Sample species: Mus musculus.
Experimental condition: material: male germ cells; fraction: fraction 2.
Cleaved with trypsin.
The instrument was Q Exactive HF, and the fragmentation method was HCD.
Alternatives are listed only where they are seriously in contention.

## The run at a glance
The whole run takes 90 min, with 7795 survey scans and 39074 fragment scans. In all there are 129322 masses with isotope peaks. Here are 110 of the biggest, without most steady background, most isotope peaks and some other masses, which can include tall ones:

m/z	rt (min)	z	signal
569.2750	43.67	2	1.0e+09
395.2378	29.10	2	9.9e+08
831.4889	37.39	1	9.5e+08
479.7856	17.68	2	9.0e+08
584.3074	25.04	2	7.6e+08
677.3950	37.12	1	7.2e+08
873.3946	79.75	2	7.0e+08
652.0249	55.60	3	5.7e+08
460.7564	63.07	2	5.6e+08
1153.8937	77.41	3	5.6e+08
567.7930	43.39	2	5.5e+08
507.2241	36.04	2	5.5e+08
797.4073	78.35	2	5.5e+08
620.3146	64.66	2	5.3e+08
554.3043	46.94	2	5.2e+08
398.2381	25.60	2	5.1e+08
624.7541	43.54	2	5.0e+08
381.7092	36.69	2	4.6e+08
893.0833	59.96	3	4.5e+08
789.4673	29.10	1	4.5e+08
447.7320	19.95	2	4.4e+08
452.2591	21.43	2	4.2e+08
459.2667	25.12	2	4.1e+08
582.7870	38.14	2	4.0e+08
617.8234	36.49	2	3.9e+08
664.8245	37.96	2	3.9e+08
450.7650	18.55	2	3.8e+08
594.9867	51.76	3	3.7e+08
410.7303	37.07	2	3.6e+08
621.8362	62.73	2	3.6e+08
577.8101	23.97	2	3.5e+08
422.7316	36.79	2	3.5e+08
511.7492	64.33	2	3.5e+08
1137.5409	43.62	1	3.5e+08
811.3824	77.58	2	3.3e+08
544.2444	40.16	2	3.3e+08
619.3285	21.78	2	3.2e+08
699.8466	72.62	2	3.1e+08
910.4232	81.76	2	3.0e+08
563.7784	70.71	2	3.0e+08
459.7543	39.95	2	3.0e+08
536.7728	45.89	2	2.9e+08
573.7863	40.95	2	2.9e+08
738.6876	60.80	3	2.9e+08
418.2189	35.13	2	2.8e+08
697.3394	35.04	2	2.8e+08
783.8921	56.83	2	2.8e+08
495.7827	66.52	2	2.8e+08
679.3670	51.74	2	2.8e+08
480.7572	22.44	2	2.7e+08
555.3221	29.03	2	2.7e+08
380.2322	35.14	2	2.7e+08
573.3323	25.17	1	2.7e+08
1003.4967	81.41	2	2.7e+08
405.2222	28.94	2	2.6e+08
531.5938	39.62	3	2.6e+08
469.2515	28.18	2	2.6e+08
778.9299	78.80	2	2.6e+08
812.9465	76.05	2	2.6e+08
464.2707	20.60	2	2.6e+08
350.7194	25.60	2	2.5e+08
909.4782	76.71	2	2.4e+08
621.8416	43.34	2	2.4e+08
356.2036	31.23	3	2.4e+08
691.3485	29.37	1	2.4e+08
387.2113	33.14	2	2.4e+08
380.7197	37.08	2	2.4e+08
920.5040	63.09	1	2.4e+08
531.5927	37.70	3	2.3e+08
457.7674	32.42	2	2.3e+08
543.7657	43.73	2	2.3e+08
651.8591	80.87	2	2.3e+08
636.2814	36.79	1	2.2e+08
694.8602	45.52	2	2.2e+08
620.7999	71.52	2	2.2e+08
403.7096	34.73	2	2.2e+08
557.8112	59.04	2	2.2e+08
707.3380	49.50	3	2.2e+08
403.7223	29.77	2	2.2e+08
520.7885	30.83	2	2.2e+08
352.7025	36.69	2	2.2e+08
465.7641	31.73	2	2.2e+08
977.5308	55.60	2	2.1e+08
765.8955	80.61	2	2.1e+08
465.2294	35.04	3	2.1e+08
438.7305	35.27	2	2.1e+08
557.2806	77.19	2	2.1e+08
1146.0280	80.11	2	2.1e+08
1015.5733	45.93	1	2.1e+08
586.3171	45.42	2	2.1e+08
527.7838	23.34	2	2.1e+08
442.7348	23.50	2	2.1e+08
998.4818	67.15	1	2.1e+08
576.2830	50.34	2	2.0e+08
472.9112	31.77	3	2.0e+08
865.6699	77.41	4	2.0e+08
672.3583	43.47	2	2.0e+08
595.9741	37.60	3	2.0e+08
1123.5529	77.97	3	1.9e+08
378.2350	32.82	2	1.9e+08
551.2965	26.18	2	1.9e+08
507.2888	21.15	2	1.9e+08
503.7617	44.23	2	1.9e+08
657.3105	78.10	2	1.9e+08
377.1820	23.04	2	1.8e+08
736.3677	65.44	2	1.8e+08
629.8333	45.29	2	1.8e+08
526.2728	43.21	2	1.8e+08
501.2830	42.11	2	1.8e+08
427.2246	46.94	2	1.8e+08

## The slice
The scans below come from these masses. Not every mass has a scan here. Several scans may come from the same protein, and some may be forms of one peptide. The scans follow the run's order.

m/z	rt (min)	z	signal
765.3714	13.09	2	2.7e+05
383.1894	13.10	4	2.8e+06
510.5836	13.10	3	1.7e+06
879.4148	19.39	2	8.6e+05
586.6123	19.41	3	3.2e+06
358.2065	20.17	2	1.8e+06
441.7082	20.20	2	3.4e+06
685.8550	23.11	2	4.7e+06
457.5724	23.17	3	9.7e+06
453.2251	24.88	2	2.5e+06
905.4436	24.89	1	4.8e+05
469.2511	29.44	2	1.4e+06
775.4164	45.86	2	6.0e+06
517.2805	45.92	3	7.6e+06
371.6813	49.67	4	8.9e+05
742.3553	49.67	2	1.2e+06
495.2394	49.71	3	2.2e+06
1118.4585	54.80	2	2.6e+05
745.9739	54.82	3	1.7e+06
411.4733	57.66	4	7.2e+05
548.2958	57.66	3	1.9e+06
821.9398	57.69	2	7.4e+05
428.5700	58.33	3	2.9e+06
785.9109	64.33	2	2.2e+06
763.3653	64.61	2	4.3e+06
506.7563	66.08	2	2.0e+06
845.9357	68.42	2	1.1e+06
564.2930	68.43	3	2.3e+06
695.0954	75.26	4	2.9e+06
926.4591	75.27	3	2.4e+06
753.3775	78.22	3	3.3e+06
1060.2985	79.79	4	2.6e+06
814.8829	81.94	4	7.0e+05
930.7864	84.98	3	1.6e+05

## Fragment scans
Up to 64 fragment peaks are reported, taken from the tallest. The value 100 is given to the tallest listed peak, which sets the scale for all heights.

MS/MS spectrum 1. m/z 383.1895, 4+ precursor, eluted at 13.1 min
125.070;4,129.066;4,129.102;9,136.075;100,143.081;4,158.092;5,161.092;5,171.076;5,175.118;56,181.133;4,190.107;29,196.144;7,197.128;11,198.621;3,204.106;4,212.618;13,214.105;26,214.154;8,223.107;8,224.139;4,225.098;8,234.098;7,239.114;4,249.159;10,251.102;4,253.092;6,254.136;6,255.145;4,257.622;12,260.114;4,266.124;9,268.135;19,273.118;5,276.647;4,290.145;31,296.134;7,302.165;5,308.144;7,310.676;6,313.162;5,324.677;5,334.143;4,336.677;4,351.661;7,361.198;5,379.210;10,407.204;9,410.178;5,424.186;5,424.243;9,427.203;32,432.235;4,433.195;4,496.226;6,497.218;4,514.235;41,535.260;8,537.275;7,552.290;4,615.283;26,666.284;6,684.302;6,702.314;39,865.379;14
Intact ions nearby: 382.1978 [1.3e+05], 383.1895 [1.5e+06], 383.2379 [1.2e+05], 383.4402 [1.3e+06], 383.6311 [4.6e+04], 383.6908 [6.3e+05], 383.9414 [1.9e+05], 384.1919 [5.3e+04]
Ion assignments: y1 175.118; y2 290.145; y3 427.203; y3(2+) 214.105; y4 514.235; y4(2+) 257.622; y5 615.283; y5(2+) 308.144; y6 702.314; y6(2+) 351.661; y7 865.379; y7(2+) 433.195; b4(2+) 212.618; b5 552.290; b5(2+) 276.647; y1-17 158.092; y2-17 273.118; y3-17 410.178; y4-18 496.226; y6-18 684.302; y7-18(2+) 424.186; b4-17 407.204; b4-17(2+) 204.106; b5-17 535.260; b5-17(2+) 268.135; b6-17(2+) 324.677; int YS-28 223.107; int SH 225.098; int TH 239.114; int YS 251.102; int HD 253.092; int HQ 266.124; int GTH 296.134; int HQL 379.210; Imm-Y 136.075
Proposed peptide: KGTHQLYSTSHDR - 99%

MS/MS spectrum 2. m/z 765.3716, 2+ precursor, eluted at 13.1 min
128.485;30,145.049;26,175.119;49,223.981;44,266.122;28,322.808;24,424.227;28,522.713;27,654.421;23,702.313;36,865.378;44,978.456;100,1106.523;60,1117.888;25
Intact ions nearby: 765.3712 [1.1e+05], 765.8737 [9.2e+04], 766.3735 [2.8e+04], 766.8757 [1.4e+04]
The same neutral mass as scan 1, in a different charge state and at about the same time. Shared peaks include that scan's y1, y6 and y7.
Ion assignments: y1 175.119; y6 702.313; y7 865.378; y8 978.456; y9 1106.523; b4 424.227; int HQ 266.122
Proposed peptide: KGTHQLYSTSHDR - 90%

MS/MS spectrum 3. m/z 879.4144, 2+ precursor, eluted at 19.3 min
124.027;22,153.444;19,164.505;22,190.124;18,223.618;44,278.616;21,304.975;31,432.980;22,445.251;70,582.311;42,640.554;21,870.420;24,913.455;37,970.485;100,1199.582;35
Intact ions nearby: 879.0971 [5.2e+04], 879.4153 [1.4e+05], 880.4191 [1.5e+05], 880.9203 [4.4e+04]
Ion assignments: y4 445.251; y5 582.311; y8 913.455; y9 970.485; y11 1199.582; precursor-18(2+) 870.420
Proposed peptide: QNTGSATQGPAYHGVNR - 90%

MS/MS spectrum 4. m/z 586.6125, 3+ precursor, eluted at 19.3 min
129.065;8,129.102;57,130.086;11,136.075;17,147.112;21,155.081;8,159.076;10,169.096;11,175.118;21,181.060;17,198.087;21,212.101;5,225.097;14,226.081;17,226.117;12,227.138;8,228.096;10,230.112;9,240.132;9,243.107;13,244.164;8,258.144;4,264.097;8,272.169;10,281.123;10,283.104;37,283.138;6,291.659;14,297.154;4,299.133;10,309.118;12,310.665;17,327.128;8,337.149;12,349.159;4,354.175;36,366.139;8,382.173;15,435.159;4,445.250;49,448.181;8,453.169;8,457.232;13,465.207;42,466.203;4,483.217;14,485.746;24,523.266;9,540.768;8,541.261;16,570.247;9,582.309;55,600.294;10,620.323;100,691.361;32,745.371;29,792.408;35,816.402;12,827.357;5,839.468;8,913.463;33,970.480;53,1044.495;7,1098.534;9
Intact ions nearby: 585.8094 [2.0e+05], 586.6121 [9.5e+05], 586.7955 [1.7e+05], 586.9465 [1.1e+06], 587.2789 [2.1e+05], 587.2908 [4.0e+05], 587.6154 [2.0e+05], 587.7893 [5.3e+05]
Same neutral mass as scan 3, at another charge and at about the same time. The peaks in common include that scan's y4, y5, y8 and y9.
Ion assignments: y1 175.118; y4 445.250; y5 582.309; y5(2+) 291.659; y6 745.371; y7 816.402; y8 913.463; y8(2+) 457.232; y9 970.480; y9(2+) 485.746; y10 1098.534; y11(2+) 600.294; b2 243.107; y10-17(2+) 541.261; b2-18 225.097; b2-17 226.081; b3-17 327.128; b9-18 827.357; int GPA 226.117; int QGP 283.138; int QGPA 354.175; Imm-Y 136.075
Proposed peptide: QNTGSATQGPAYHGVNR - 99%

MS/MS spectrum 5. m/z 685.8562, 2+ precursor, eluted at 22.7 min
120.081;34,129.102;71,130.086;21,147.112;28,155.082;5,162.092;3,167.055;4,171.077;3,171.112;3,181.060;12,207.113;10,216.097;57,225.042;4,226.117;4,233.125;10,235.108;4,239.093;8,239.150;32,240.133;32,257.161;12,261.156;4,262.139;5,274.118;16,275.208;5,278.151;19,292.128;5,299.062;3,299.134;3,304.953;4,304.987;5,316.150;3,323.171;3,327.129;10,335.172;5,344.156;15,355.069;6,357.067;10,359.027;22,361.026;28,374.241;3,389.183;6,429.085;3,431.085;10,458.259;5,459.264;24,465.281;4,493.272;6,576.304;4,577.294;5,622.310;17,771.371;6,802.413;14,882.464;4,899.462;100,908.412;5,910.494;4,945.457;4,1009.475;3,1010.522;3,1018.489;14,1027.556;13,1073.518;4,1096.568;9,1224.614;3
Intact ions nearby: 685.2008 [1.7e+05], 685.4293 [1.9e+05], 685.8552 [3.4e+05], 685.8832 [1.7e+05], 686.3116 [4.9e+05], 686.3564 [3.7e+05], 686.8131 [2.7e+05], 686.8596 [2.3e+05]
Ion assignments: y1 147.112; y2 278.151; y5 577.294; y7 802.413; y8 899.462; y9 1027.556; b2 216.097; b3 344.156; b11 1224.614; y1-18 129.102; y1-17 130.086; y3-18 389.183; y9-17 1010.522; b3-17 327.129; int PPQ 323.171; int PPQGI 493.272
Proposed peptide: SQQKPPQGIEMK - 99%

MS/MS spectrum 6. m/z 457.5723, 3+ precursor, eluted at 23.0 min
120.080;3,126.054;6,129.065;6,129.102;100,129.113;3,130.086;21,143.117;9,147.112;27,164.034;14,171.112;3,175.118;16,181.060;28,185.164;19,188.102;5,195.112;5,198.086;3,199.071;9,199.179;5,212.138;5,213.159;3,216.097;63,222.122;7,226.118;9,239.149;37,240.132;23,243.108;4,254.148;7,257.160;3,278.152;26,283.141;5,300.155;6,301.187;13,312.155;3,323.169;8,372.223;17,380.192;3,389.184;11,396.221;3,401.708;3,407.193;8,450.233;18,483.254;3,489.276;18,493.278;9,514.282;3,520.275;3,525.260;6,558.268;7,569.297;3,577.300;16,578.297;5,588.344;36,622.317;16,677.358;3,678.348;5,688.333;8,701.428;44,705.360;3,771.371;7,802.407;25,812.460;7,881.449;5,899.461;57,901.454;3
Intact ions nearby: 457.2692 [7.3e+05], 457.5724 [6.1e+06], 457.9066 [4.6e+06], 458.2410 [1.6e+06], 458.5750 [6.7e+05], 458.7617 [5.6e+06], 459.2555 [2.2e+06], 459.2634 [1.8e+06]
The same neutral mass as scan 5, at another charge and at about the same time. Recurring here: scan 5's b2, y1, y2, y5, y7 and y8.
Ion assignments: y1 147.112; y2 278.152; y3 407.193; y4 520.275; y5 577.300; y6 705.360; y7 802.407; y7(2+) 401.708; y8 899.461; y8(2+) 450.233; y9(2+) 514.282; b2 216.097; b5 569.297; y1-18 129.102; y1-17 130.086; y3-18 389.184; y6-17 688.333; y8-18 881.449; b2-18 198.086; b2-17 199.071; a2 188.102; int PQG 283.141; int GIE 300.155; int PPQ 323.169; int PPQG 380.192; int PQGI 396.221; int PPQGI 493.278; int PPQGIE 622.317
Proposed peptide: SQQKPPQGIEMK - 99%

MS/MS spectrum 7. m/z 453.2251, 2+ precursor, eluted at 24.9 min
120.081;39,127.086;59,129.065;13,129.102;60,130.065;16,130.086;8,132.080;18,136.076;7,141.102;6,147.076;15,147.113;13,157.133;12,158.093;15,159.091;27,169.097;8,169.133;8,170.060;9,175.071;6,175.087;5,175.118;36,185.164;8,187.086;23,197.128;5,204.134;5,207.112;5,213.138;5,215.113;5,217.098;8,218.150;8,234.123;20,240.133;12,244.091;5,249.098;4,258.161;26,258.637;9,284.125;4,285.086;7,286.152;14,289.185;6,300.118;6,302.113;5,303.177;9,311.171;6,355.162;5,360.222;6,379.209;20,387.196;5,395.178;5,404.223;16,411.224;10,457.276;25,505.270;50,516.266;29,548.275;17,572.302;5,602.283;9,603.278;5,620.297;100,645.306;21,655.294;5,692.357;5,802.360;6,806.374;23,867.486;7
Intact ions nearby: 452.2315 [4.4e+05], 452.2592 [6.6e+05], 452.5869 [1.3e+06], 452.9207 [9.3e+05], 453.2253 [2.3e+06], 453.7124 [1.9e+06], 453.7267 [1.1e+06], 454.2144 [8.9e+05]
Ion assignments: y1 175.118; y3 303.177; y4 404.223; y5 505.270; y6 620.297; y7 806.374; b2 286.152; b5 603.278; y1-17 158.093; y2-17 215.113; y4-17 387.196; y6-18 602.283; y7-17(2+) 395.178; a2 258.161; Imm-W 159.091
Proposed peptide: VWDTTAGR - 99%

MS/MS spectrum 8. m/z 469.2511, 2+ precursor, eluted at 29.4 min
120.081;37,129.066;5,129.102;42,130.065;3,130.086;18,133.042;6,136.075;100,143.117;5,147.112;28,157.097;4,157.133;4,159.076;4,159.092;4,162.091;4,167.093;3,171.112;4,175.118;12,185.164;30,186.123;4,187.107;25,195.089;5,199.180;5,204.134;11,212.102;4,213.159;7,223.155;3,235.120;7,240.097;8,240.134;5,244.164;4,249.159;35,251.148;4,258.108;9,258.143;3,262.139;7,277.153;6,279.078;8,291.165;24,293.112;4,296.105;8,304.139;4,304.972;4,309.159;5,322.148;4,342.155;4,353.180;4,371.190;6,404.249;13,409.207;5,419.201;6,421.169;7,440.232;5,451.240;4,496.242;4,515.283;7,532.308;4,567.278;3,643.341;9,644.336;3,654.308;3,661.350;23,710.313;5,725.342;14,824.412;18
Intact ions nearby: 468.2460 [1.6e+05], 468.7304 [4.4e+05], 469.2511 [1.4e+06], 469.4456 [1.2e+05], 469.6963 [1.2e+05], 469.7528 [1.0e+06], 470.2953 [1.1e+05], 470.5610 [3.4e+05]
Ion assignments: y1 147.112; y2 262.139; y3 409.207; y4 496.242; y5 567.278; y6 654.308; y7 725.342; y8 824.412; b2 213.159; y1-18 129.102; y1-17 130.086; a2 185.164; int VAS-18 240.134; int VAS 258.143; int ASFD 421.169; Imm-F 120.081
Proposed peptide: IVASASFDK - 99%
Likely co-fragmented peptide: LYEQLSGK [z=2] - y2 204.134; b2 277.153; y3 291.165; y4 404.249; y5 532.308; y6 661.350

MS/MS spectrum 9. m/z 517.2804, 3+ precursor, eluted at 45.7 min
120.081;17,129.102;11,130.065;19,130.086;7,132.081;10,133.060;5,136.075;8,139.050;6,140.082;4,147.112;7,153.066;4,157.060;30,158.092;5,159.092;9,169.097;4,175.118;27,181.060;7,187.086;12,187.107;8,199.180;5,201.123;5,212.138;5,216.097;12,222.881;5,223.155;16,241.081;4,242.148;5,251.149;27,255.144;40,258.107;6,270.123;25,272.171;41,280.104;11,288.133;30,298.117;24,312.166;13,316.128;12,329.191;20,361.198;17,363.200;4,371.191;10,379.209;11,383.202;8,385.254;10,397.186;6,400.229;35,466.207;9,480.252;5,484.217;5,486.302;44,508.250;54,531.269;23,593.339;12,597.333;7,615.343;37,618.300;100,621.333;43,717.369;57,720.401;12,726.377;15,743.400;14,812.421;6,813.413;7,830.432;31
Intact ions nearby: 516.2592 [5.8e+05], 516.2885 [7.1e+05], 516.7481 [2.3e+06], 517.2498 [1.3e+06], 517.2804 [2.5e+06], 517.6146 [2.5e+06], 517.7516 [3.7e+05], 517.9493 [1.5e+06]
Ion assignments: y1 175.118; y2 272.171; y3 385.254; y4 486.302; y5 615.343; y6 743.400; y7 830.432; b2 251.149; b3 379.209; b4 508.250; b5 621.333; b6 720.401; y1-17 158.092; y2-17 255.144; y5-18 597.333; y6-17 726.377; y6-18(2+) 363.200; y7-18 812.421; y7-17 813.413; b3-18 361.198; a2 223.155; a4 480.252; a5 593.339; int VS-18 169.097; int VS 187.107; int SQ 216.097; int LQ 242.148; int QE 258.107; int LQE 371.191
Proposed peptide: HLQELVSQETLPR - 99%
Likely co-fragmented peptide: EWVSMAGPR [z=2] - b2 316.128; y3 329.191; y4 400.229; y5 531.269; y6 618.300; y7 717.369

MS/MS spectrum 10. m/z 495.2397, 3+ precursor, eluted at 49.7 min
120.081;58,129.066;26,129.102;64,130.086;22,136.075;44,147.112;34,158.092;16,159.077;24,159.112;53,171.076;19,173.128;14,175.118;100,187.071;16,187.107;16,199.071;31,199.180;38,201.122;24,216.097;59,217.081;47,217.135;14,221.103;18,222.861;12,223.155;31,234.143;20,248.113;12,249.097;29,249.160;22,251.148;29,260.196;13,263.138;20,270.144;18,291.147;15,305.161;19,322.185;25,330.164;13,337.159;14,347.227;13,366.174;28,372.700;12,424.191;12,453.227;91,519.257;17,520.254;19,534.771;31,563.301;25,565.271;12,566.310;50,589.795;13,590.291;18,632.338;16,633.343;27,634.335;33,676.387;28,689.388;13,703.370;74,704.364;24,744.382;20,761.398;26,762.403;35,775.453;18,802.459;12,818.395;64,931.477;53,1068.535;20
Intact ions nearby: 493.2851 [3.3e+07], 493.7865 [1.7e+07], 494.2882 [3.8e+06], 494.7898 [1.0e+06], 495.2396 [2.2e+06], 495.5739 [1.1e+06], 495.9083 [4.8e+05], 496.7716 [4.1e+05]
Ion assignments: y1 175.118; y2 322.185; y3 453.227; y4 566.310; y5 703.370; y6 818.395; y7 931.477; y8 1068.535; y8(2+) 534.771; b2 217.081; y1-17 158.092; y2-17 305.161; y9-18(2+) 589.795; y9-17(2+) 590.291; b2-18 199.071; int AQH 337.159; int HLD 366.174; Imm-F 120.081
Proposed peptide: TN[+0.9840]AQHLDHIMFR - 95%

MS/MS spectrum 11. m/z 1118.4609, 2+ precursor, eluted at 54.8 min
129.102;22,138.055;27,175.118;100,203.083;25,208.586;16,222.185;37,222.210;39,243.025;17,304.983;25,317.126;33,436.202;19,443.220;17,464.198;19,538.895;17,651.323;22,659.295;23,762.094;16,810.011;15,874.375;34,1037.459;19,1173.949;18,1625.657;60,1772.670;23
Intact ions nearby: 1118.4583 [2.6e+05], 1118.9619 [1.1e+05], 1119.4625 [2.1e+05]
Ion assignments: y1 175.118; y3 443.220; y5 659.295; y7 874.375; y8 1037.459; y14 1625.657; b2 203.083; b3 317.126; b4 464.198; a4 436.202
Proposed peptide: AMNFFGNSNSEYSQSEMHR - 99%

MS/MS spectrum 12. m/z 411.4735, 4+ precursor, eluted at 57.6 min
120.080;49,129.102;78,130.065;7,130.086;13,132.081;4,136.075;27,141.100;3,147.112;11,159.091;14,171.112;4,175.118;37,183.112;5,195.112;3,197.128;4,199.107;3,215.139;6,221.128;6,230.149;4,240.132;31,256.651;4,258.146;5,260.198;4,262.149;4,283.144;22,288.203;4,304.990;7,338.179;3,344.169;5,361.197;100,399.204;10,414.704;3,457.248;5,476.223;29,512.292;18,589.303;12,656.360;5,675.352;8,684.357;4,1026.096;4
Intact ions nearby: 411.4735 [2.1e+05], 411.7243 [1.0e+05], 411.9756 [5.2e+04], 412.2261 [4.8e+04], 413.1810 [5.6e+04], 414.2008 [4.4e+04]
Ion assignments: y1 175.118; y2 361.197; y3 476.223; y4 589.303; b2 258.146; b7(2+) 414.704; y2-17 344.169; y11-18(2+) 684.357; b2-18 240.132; a2 230.149; int PT-28 171.112; int PT 199.107; Imm-W 159.091
Proposed peptide: KEPTKDELLLDWR - 99%

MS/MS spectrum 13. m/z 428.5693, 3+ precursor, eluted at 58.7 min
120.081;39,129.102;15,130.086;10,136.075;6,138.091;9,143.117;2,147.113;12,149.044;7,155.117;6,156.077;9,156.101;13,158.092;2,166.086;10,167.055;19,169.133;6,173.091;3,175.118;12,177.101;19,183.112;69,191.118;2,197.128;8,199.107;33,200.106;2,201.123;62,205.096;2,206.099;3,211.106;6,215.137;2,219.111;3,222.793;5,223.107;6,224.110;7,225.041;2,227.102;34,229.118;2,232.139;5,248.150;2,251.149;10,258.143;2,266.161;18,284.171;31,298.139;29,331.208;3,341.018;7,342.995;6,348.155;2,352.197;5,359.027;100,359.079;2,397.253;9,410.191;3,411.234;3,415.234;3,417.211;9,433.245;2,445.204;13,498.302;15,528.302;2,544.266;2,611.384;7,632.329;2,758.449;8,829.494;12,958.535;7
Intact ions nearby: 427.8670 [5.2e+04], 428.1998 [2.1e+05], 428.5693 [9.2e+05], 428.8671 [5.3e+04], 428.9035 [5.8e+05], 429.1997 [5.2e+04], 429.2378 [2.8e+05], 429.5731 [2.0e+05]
Ion assignments: y1 147.113; y2 284.171; y3 397.253; y4 498.302; y5 611.384; y6 758.449; y7 829.494; y8 958.535; y9(2+) 528.302; b2 229.118; y1-18 129.102; y1-17 130.086; y2-18 266.161; b2-18 211.106; a2 201.123; int PEA 298.139; int EAF 348.155; int TLH 352.197; int AFLT 433.245; Imm-F 120.081
Proposed peptide: EVPEAFLTLHK - 99%

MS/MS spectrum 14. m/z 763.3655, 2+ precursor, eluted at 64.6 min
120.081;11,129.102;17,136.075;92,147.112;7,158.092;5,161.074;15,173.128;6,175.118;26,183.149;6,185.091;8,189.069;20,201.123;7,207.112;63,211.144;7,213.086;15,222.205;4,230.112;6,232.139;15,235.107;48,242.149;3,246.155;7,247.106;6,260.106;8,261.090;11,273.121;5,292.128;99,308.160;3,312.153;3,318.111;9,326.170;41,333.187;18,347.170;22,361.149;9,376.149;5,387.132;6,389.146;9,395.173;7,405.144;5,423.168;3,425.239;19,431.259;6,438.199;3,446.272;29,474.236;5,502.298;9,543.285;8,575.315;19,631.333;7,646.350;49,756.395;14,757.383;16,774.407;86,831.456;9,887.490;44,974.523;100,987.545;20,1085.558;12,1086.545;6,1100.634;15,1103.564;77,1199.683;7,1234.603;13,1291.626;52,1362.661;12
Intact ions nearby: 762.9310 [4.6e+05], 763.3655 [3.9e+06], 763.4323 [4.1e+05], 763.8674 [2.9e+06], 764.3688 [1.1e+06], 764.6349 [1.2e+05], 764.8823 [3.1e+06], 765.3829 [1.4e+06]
Ion assignments: y1 175.118; y2 246.155; y3 333.187; y4 446.272; y5 575.315; y6 646.350; y7 774.407; y8 887.490; y9 974.523; y10 1103.564; y11 1234.603; y12 1291.626; y13 1362.661; b2 235.107; b3 292.128; b4 423.168; y1-17 158.092; y7-18 756.395; y7-17 757.383; y10-18 1085.558; y10-17 1086.545; y10-18(2+) 543.285; a2 207.112; a4 395.173; int GM-28 161.074; int SI-28 173.128; int GM 189.069; int SI 201.123; int IQ 242.149; int AGM 260.106; int ME 261.090; int GME 318.111; int AGME 389.146; int GMES 405.144; Imm-Y 136.075
Proposed peptide: YAGMESIQAELSAR - 99%

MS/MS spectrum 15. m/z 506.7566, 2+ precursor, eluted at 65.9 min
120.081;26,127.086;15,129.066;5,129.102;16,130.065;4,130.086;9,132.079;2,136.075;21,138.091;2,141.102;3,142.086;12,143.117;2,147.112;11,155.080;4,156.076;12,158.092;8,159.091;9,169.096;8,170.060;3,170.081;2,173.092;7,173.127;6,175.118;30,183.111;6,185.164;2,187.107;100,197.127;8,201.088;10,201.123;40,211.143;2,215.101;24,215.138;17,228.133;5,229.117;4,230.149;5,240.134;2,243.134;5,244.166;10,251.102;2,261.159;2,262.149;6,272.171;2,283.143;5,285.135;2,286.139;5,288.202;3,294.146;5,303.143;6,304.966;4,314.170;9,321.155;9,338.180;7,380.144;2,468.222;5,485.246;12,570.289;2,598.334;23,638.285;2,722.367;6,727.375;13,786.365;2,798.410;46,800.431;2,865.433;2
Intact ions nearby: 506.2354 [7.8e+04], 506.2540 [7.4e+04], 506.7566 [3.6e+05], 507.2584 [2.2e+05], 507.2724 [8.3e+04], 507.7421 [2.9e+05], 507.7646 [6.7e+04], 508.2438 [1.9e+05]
Ion assignments: y1 175.118; y2 338.180; y3 485.246; y4 598.334; y5 727.375; y6 798.410; b2 215.101; b3 286.139; y1-17 158.092; y2-17 321.155; y3-17 468.222; a2 187.107; int AE-28 173.092; int AE 201.088; int EL-28 215.138; int EL 243.134; int LF 261.159; int AEL 314.170; Imm-F 120.081; Imm-Y 136.075
Proposed peptide: DVAELFYR - 99%

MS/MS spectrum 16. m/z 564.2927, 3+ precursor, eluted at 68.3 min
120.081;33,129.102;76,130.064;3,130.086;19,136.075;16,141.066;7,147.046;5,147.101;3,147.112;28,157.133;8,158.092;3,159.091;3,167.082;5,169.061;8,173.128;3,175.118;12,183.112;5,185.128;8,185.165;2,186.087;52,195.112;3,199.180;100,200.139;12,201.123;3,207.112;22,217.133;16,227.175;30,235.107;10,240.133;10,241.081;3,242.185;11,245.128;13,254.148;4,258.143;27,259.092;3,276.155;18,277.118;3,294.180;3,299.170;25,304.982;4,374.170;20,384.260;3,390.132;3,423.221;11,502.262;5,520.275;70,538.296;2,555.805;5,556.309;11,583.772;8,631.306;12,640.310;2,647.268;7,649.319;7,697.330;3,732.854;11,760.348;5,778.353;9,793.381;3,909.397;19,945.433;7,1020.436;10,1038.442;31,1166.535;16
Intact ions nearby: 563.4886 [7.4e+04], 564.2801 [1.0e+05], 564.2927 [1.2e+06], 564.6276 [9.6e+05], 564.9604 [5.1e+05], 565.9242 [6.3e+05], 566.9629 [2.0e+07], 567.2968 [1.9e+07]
Ion assignments: y1 147.112; y2 276.155; y3 423.221; y4 520.275; y5 649.319; y6 778.353; y7 909.397; y8 1038.442; y9 1166.535; y9(2+) 583.772; y10(2+) 640.310; y11(2+) 697.330; y12(2+) 732.854; b2 227.175; y1-18 129.102; y1-17 130.086; y2-18 258.143; y4-18 502.262; y5-18 631.306; y6-18 760.348; y8-18 1020.436; a2 199.180; int LA-28 157.133; int AN-28 158.092; int LA 185.128; int AN 186.087; int PF-28 217.133; int EE-18 241.081; int LK 242.185; int PF 245.128; int EE 259.092; int FE 277.118; int LAN 299.170; int EPF 374.170; int EME 390.132; Imm-F 120.081
Proposed peptide: LLANLKEMEEPFEK - 99%

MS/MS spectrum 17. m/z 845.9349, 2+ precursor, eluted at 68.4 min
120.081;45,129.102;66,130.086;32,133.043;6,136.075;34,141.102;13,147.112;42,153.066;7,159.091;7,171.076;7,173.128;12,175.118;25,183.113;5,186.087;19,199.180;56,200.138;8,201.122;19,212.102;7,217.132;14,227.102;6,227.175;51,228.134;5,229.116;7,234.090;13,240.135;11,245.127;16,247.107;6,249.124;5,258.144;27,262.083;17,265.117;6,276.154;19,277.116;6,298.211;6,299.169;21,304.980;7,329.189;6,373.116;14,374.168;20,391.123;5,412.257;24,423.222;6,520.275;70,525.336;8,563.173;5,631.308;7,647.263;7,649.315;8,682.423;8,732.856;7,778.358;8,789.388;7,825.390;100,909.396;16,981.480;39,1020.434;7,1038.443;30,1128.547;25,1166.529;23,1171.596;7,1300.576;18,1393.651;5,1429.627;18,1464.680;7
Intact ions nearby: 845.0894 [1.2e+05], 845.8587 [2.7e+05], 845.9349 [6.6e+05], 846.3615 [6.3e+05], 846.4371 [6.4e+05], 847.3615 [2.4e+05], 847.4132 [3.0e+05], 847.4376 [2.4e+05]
Same neutral mass as scan 16, in a different charge state and at about the same time. The peaks in common include scan 16's y3, y4, y5, y6, y7, y8, y9 and y12(2+).
Ion assignments: y1 147.112; y2 276.154; y3 423.222; y4 520.275; y5 649.315; y6 778.358; y7 909.396; y8 1038.443; y9 1166.529; y11 1393.651; y12 1464.680; y12(2+) 732.856; y13(2+) 789.388; b2 227.175; b3 298.211; b4 412.257; b5 525.336; b10 1171.596; y1-18 129.102; y1-17 130.086; y2-18 258.144; y5-18 631.308; y8-18 1020.434; a2 199.180; int AN 186.087; int NL-28 200.138; int PF-28 217.132; int EP 227.102; int NL 228.134; int PF 245.127; int FE-28 249.124; int FE 277.116; int LAN 299.169; int EPF 374.168; Imm-F 120.081
Proposed peptide: LLANLKEMEEPFEK - 99%
Likely co-fragmented peptide: C[+57.0215]TEGDFGVPFTMSSR [z=2] - y1 175.118; b2 262.083; b3 391.123; b5 563.173; y7 825.390; y9 981.480; y10 1128.547; y13 1429.627

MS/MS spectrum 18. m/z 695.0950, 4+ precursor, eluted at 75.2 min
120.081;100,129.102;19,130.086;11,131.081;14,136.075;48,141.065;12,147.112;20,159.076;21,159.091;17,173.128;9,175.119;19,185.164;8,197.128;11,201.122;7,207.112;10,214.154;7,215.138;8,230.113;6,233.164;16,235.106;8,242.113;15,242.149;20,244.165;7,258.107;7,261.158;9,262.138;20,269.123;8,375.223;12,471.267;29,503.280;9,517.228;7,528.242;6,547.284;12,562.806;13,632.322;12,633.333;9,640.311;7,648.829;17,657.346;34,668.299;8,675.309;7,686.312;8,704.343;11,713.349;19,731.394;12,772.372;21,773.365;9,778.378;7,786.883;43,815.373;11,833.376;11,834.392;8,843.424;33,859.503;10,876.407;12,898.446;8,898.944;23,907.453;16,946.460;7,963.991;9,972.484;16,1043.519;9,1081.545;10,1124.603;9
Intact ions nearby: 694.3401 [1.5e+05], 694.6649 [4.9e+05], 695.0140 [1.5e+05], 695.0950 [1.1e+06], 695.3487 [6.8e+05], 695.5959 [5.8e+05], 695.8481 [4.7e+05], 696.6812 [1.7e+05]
Ion assignments: y1 147.112; y2 262.138; y3 375.223; y4 503.280; y5 632.322; y6 731.394; y9 1124.603; y9(2+) 562.806; y11(2+) 648.829; y12(2+) 713.349; y13(2+) 786.883; y14(2+) 843.424; y15(2+) 907.453; y16(2+) 963.991; b2 159.076; y1-18 129.102; y1-17 130.086; y11-17(2+) 640.311; y12-18(2+) 704.343; y15-18(2+) 898.446; y15-17(2+) 898.944; b2-18 141.065; b3-18 242.113; b6-18 528.242; b8-18 686.312; b9-18 833.376; b10-18 946.460; a2 131.081; int SF-28 207.112; int LQ-28 214.154; int TQ 230.113; int FL-28 233.164; int SF 235.106; int LQ 242.149; int EQ 258.107; int FL 261.158; Imm-F 120.081
Proposed peptide: GTTGTQASFLQLFEGDHQKVEQLDK - 99%

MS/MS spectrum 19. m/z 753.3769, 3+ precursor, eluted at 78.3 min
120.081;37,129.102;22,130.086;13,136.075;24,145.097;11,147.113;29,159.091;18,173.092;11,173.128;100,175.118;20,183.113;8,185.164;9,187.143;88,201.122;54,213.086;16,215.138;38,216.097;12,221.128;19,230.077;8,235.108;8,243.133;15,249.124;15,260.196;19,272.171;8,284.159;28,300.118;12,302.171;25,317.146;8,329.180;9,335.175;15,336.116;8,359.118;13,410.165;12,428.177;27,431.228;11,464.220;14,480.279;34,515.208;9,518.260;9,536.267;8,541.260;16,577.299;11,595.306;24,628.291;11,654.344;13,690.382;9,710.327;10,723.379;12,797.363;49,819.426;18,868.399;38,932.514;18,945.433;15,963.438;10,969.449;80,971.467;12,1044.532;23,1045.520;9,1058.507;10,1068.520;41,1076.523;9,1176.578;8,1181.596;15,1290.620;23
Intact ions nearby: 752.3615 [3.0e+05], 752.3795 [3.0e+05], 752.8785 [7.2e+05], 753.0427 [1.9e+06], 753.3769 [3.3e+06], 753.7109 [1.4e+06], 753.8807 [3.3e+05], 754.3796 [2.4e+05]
Ion assignments: nothing assigned
Proposed peptide: not identified

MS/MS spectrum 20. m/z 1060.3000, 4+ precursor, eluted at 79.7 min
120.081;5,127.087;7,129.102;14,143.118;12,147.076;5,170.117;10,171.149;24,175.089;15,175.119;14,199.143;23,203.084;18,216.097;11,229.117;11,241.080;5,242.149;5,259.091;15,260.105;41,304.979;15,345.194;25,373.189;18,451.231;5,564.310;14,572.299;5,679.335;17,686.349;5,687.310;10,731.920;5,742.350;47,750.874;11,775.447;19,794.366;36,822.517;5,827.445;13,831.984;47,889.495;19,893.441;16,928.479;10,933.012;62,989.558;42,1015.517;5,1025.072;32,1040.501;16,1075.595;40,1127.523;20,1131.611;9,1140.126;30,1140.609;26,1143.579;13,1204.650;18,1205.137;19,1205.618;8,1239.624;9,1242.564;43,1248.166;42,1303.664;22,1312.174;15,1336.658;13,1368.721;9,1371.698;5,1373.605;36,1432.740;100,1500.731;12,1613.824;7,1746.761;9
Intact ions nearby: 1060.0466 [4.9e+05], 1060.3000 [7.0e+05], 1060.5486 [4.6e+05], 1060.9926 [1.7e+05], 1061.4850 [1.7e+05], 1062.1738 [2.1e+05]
Ion assignments: y1 175.119; y8 822.517; y14(2+) 731.920; y15(2+) 775.447; y16(2+) 831.984; y17(2+) 889.495; y18(2+) 933.012; y19(2+) 989.558; y20(2+) 1025.072; y21(2+) 1075.595; y22(2+) 1140.126; y23(2+) 1204.650; y24(2+) 1248.166; y25(2+) 1312.174; y26(2+) 1368.721; b2 199.143; b7 827.445; b9 1015.517; b10 1143.579; b10(2+) 572.299; b12 1371.698; b12(2+) 686.349; b13 1500.731; b13(2+) 750.874; b14 1613.824; y22-17(2+) 1131.611; y24-17(2+) 1239.624; y25-17(2+) 1303.664; b13-17(2+) 742.350; a2 171.149; int SQ 216.097; int VE 229.117; int EE-18 241.080; int LQ 242.149; int EE 259.091
Proposed peptide: VVLEKEETSQVEELQSEETAISDLSAGENIRPLALPVGR with an M+2 precursor - 99%

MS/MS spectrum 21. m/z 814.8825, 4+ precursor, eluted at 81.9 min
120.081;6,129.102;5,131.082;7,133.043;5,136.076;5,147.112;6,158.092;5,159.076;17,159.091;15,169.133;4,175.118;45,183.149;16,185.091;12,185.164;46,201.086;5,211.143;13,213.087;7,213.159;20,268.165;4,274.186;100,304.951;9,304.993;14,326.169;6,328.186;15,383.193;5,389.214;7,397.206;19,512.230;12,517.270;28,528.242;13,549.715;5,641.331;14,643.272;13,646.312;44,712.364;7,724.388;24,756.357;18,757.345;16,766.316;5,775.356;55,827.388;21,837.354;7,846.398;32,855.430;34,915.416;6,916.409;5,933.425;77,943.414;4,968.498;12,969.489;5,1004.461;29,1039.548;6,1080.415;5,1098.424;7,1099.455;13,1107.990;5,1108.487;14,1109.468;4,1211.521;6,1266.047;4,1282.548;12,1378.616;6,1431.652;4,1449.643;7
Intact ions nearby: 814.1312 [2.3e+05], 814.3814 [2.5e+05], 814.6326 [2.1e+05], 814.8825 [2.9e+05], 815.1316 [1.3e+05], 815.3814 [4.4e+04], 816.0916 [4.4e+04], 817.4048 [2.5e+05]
Ion assignments: y1 175.118; y2 274.186; y3 389.214; y4 517.270; y5 646.312; y6 775.356; y7 846.398; y8 933.425; y9 1004.461; y12 1378.616; y19(2+) 1107.990; b2 213.159; b3 328.186; b7 724.388; b8 855.430; b9 968.498; b10 1039.548; y1-17 158.092; y6-18 757.345; y8-18 915.416; y8-17 916.409; y13-18 1431.652; a2 185.164; int AS-28 131.082; int AS 159.076; int PL-28 183.149; int PS 185.091; int AE 201.086; int PL 211.143; int DP 213.087; int PLG 268.165; int DPL 326.169; int DPLG 383.193; int PLGE 397.206; int PLGEML 641.331; int PSWEEH 766.316; Imm-C(cam) 133.043; Imm-W 159.091; y19(2+) M+1 1108.487
Proposed peptide: LVDPLGEMLAPSWEEHATC[+57.0215]LASAEEQDVR with an M+3 precursor - 99%

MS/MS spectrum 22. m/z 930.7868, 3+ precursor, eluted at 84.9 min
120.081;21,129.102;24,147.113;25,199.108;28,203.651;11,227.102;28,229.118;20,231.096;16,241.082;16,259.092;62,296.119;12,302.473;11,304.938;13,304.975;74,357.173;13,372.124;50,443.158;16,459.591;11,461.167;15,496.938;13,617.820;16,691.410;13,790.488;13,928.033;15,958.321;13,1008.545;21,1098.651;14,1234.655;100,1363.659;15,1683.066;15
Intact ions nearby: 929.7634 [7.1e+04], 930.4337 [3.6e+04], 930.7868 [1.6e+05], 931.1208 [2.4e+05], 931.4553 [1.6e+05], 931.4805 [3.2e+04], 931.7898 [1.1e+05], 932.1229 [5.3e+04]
Ion assignments: y1 147.113; y6 691.410; y7 790.488; y9 1008.545; y11 1234.655; y11(2+) 617.820; b2 259.092; b4 461.167; y1-18 129.102; b2-18 241.082; b3-18 372.124; b4-18 443.158; a2 231.096; int PT 199.108; int EP 227.102; int VE 229.118; int LGAD 357.173; Imm-F 120.081
Proposed peptide: EEMALGADPTALVEEPESMVNLAFVK - 90%

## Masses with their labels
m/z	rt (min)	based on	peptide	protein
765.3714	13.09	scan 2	KGTHQLYSTSHDR	Rrp9
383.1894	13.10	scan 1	KGTHQLYSTSHDR	Rrp9
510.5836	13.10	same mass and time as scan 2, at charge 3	KGTHQLYSTSHDR	Rrp9
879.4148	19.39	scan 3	QNTGSATQGPAYHGVNR	Arid1a
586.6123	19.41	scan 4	QNTGSATQGPAYHGVNR	Arid1a
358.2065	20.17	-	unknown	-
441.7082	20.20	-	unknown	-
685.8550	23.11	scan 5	SQQKPPQGIEMK	Pgm3
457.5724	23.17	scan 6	SQQKPPQGIEMK	Pgm3
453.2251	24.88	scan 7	VWDTTAGR	Nle1
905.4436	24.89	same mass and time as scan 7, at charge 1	VWDTTAGR	Nle1
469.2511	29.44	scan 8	IVASASFDK	Nle1
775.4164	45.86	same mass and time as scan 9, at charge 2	HLQELVSQETLPR	Nelfb
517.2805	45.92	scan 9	HLQELVSQETLPR	Nelfb
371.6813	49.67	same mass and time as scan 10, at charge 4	TN[+0.9840]AQHLDHIMFR	Pgm3
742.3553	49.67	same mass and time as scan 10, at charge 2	TN[+0.9840]AQHLDHIMFR	Pgm3
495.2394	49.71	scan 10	TN[+0.9840]AQHLDHIMFR	Pgm3
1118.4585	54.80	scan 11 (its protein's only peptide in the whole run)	AMNFFGNSNSEYSQSEMHR	Pasd1 (rests on one peptide)
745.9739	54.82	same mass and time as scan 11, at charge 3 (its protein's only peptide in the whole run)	AMNFFGNSNSEYSQSEMHR	Pasd1 (rests on one peptide)
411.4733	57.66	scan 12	KEPTKDELLLDWR	Usp19
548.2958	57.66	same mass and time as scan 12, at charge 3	KEPTKDELLLDWR	Usp19
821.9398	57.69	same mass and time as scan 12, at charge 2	KEPTKDELLLDWR	Usp19
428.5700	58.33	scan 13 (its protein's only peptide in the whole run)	EVPEAFLTLHK	Fto (rests on one peptide)
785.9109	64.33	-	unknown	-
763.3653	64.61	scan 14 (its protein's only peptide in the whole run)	YAGMESIQAELSAR	Mettl13 (rests on one peptide)
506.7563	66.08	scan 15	DVAELFYR	Ap4m1
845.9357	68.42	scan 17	LLANLKEMEEPFEK	Adsl
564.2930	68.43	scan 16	LLANLKEMEEPFEK	Adsl
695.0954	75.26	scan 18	GTTGTQASFLQLFEGDHQKVEQLDK	Adsl
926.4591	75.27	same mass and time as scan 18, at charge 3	GTTGTQASFLQLFEGDHQKVEQLDK	Adsl
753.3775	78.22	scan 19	unknown	-
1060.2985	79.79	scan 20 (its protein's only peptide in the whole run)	VVLEKEETSQVEELQSEETAISDLSAGENIRPLALPVGR with an M+2 precursor	Zwilch (rests on one peptide)
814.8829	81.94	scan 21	LVDPLGEMLAPSWEEHATC[+57.0215]LASAEEQDVR with an M+3 precursor	Pgm3
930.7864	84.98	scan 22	EEMALGADPTALVEEPESMVNLAFVK	Usp19

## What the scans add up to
- Scans 5, 6, 10 and 21: 3 peptides of Phosphoacetylglucosamine mutase (Pgm3, Q9CYR6). These scans cover residues 30-41, 75-103 and 256-267 of its 542 residues.
- Scans 7 and 8: 2 peptides of Notchless protein homolog 1 (Nle1, Q8VEJ4). These scans cover residues 230-237 and 386-394 of its 485 residues.
- Scans 12 and 22: 2 peptides of Ubiquitin carboxyl-terminal hydrolase 19 (Usp19, Q3UJD6). These scans cover residues 47-59 and 301-326 of its 1360 residues.
- Scans 16, 17 and 18: 2 peptides of Adenylosuccinate lyase (Adsl, P54822). These scans cover residues 200-224 and 271-284 of its 484 residues.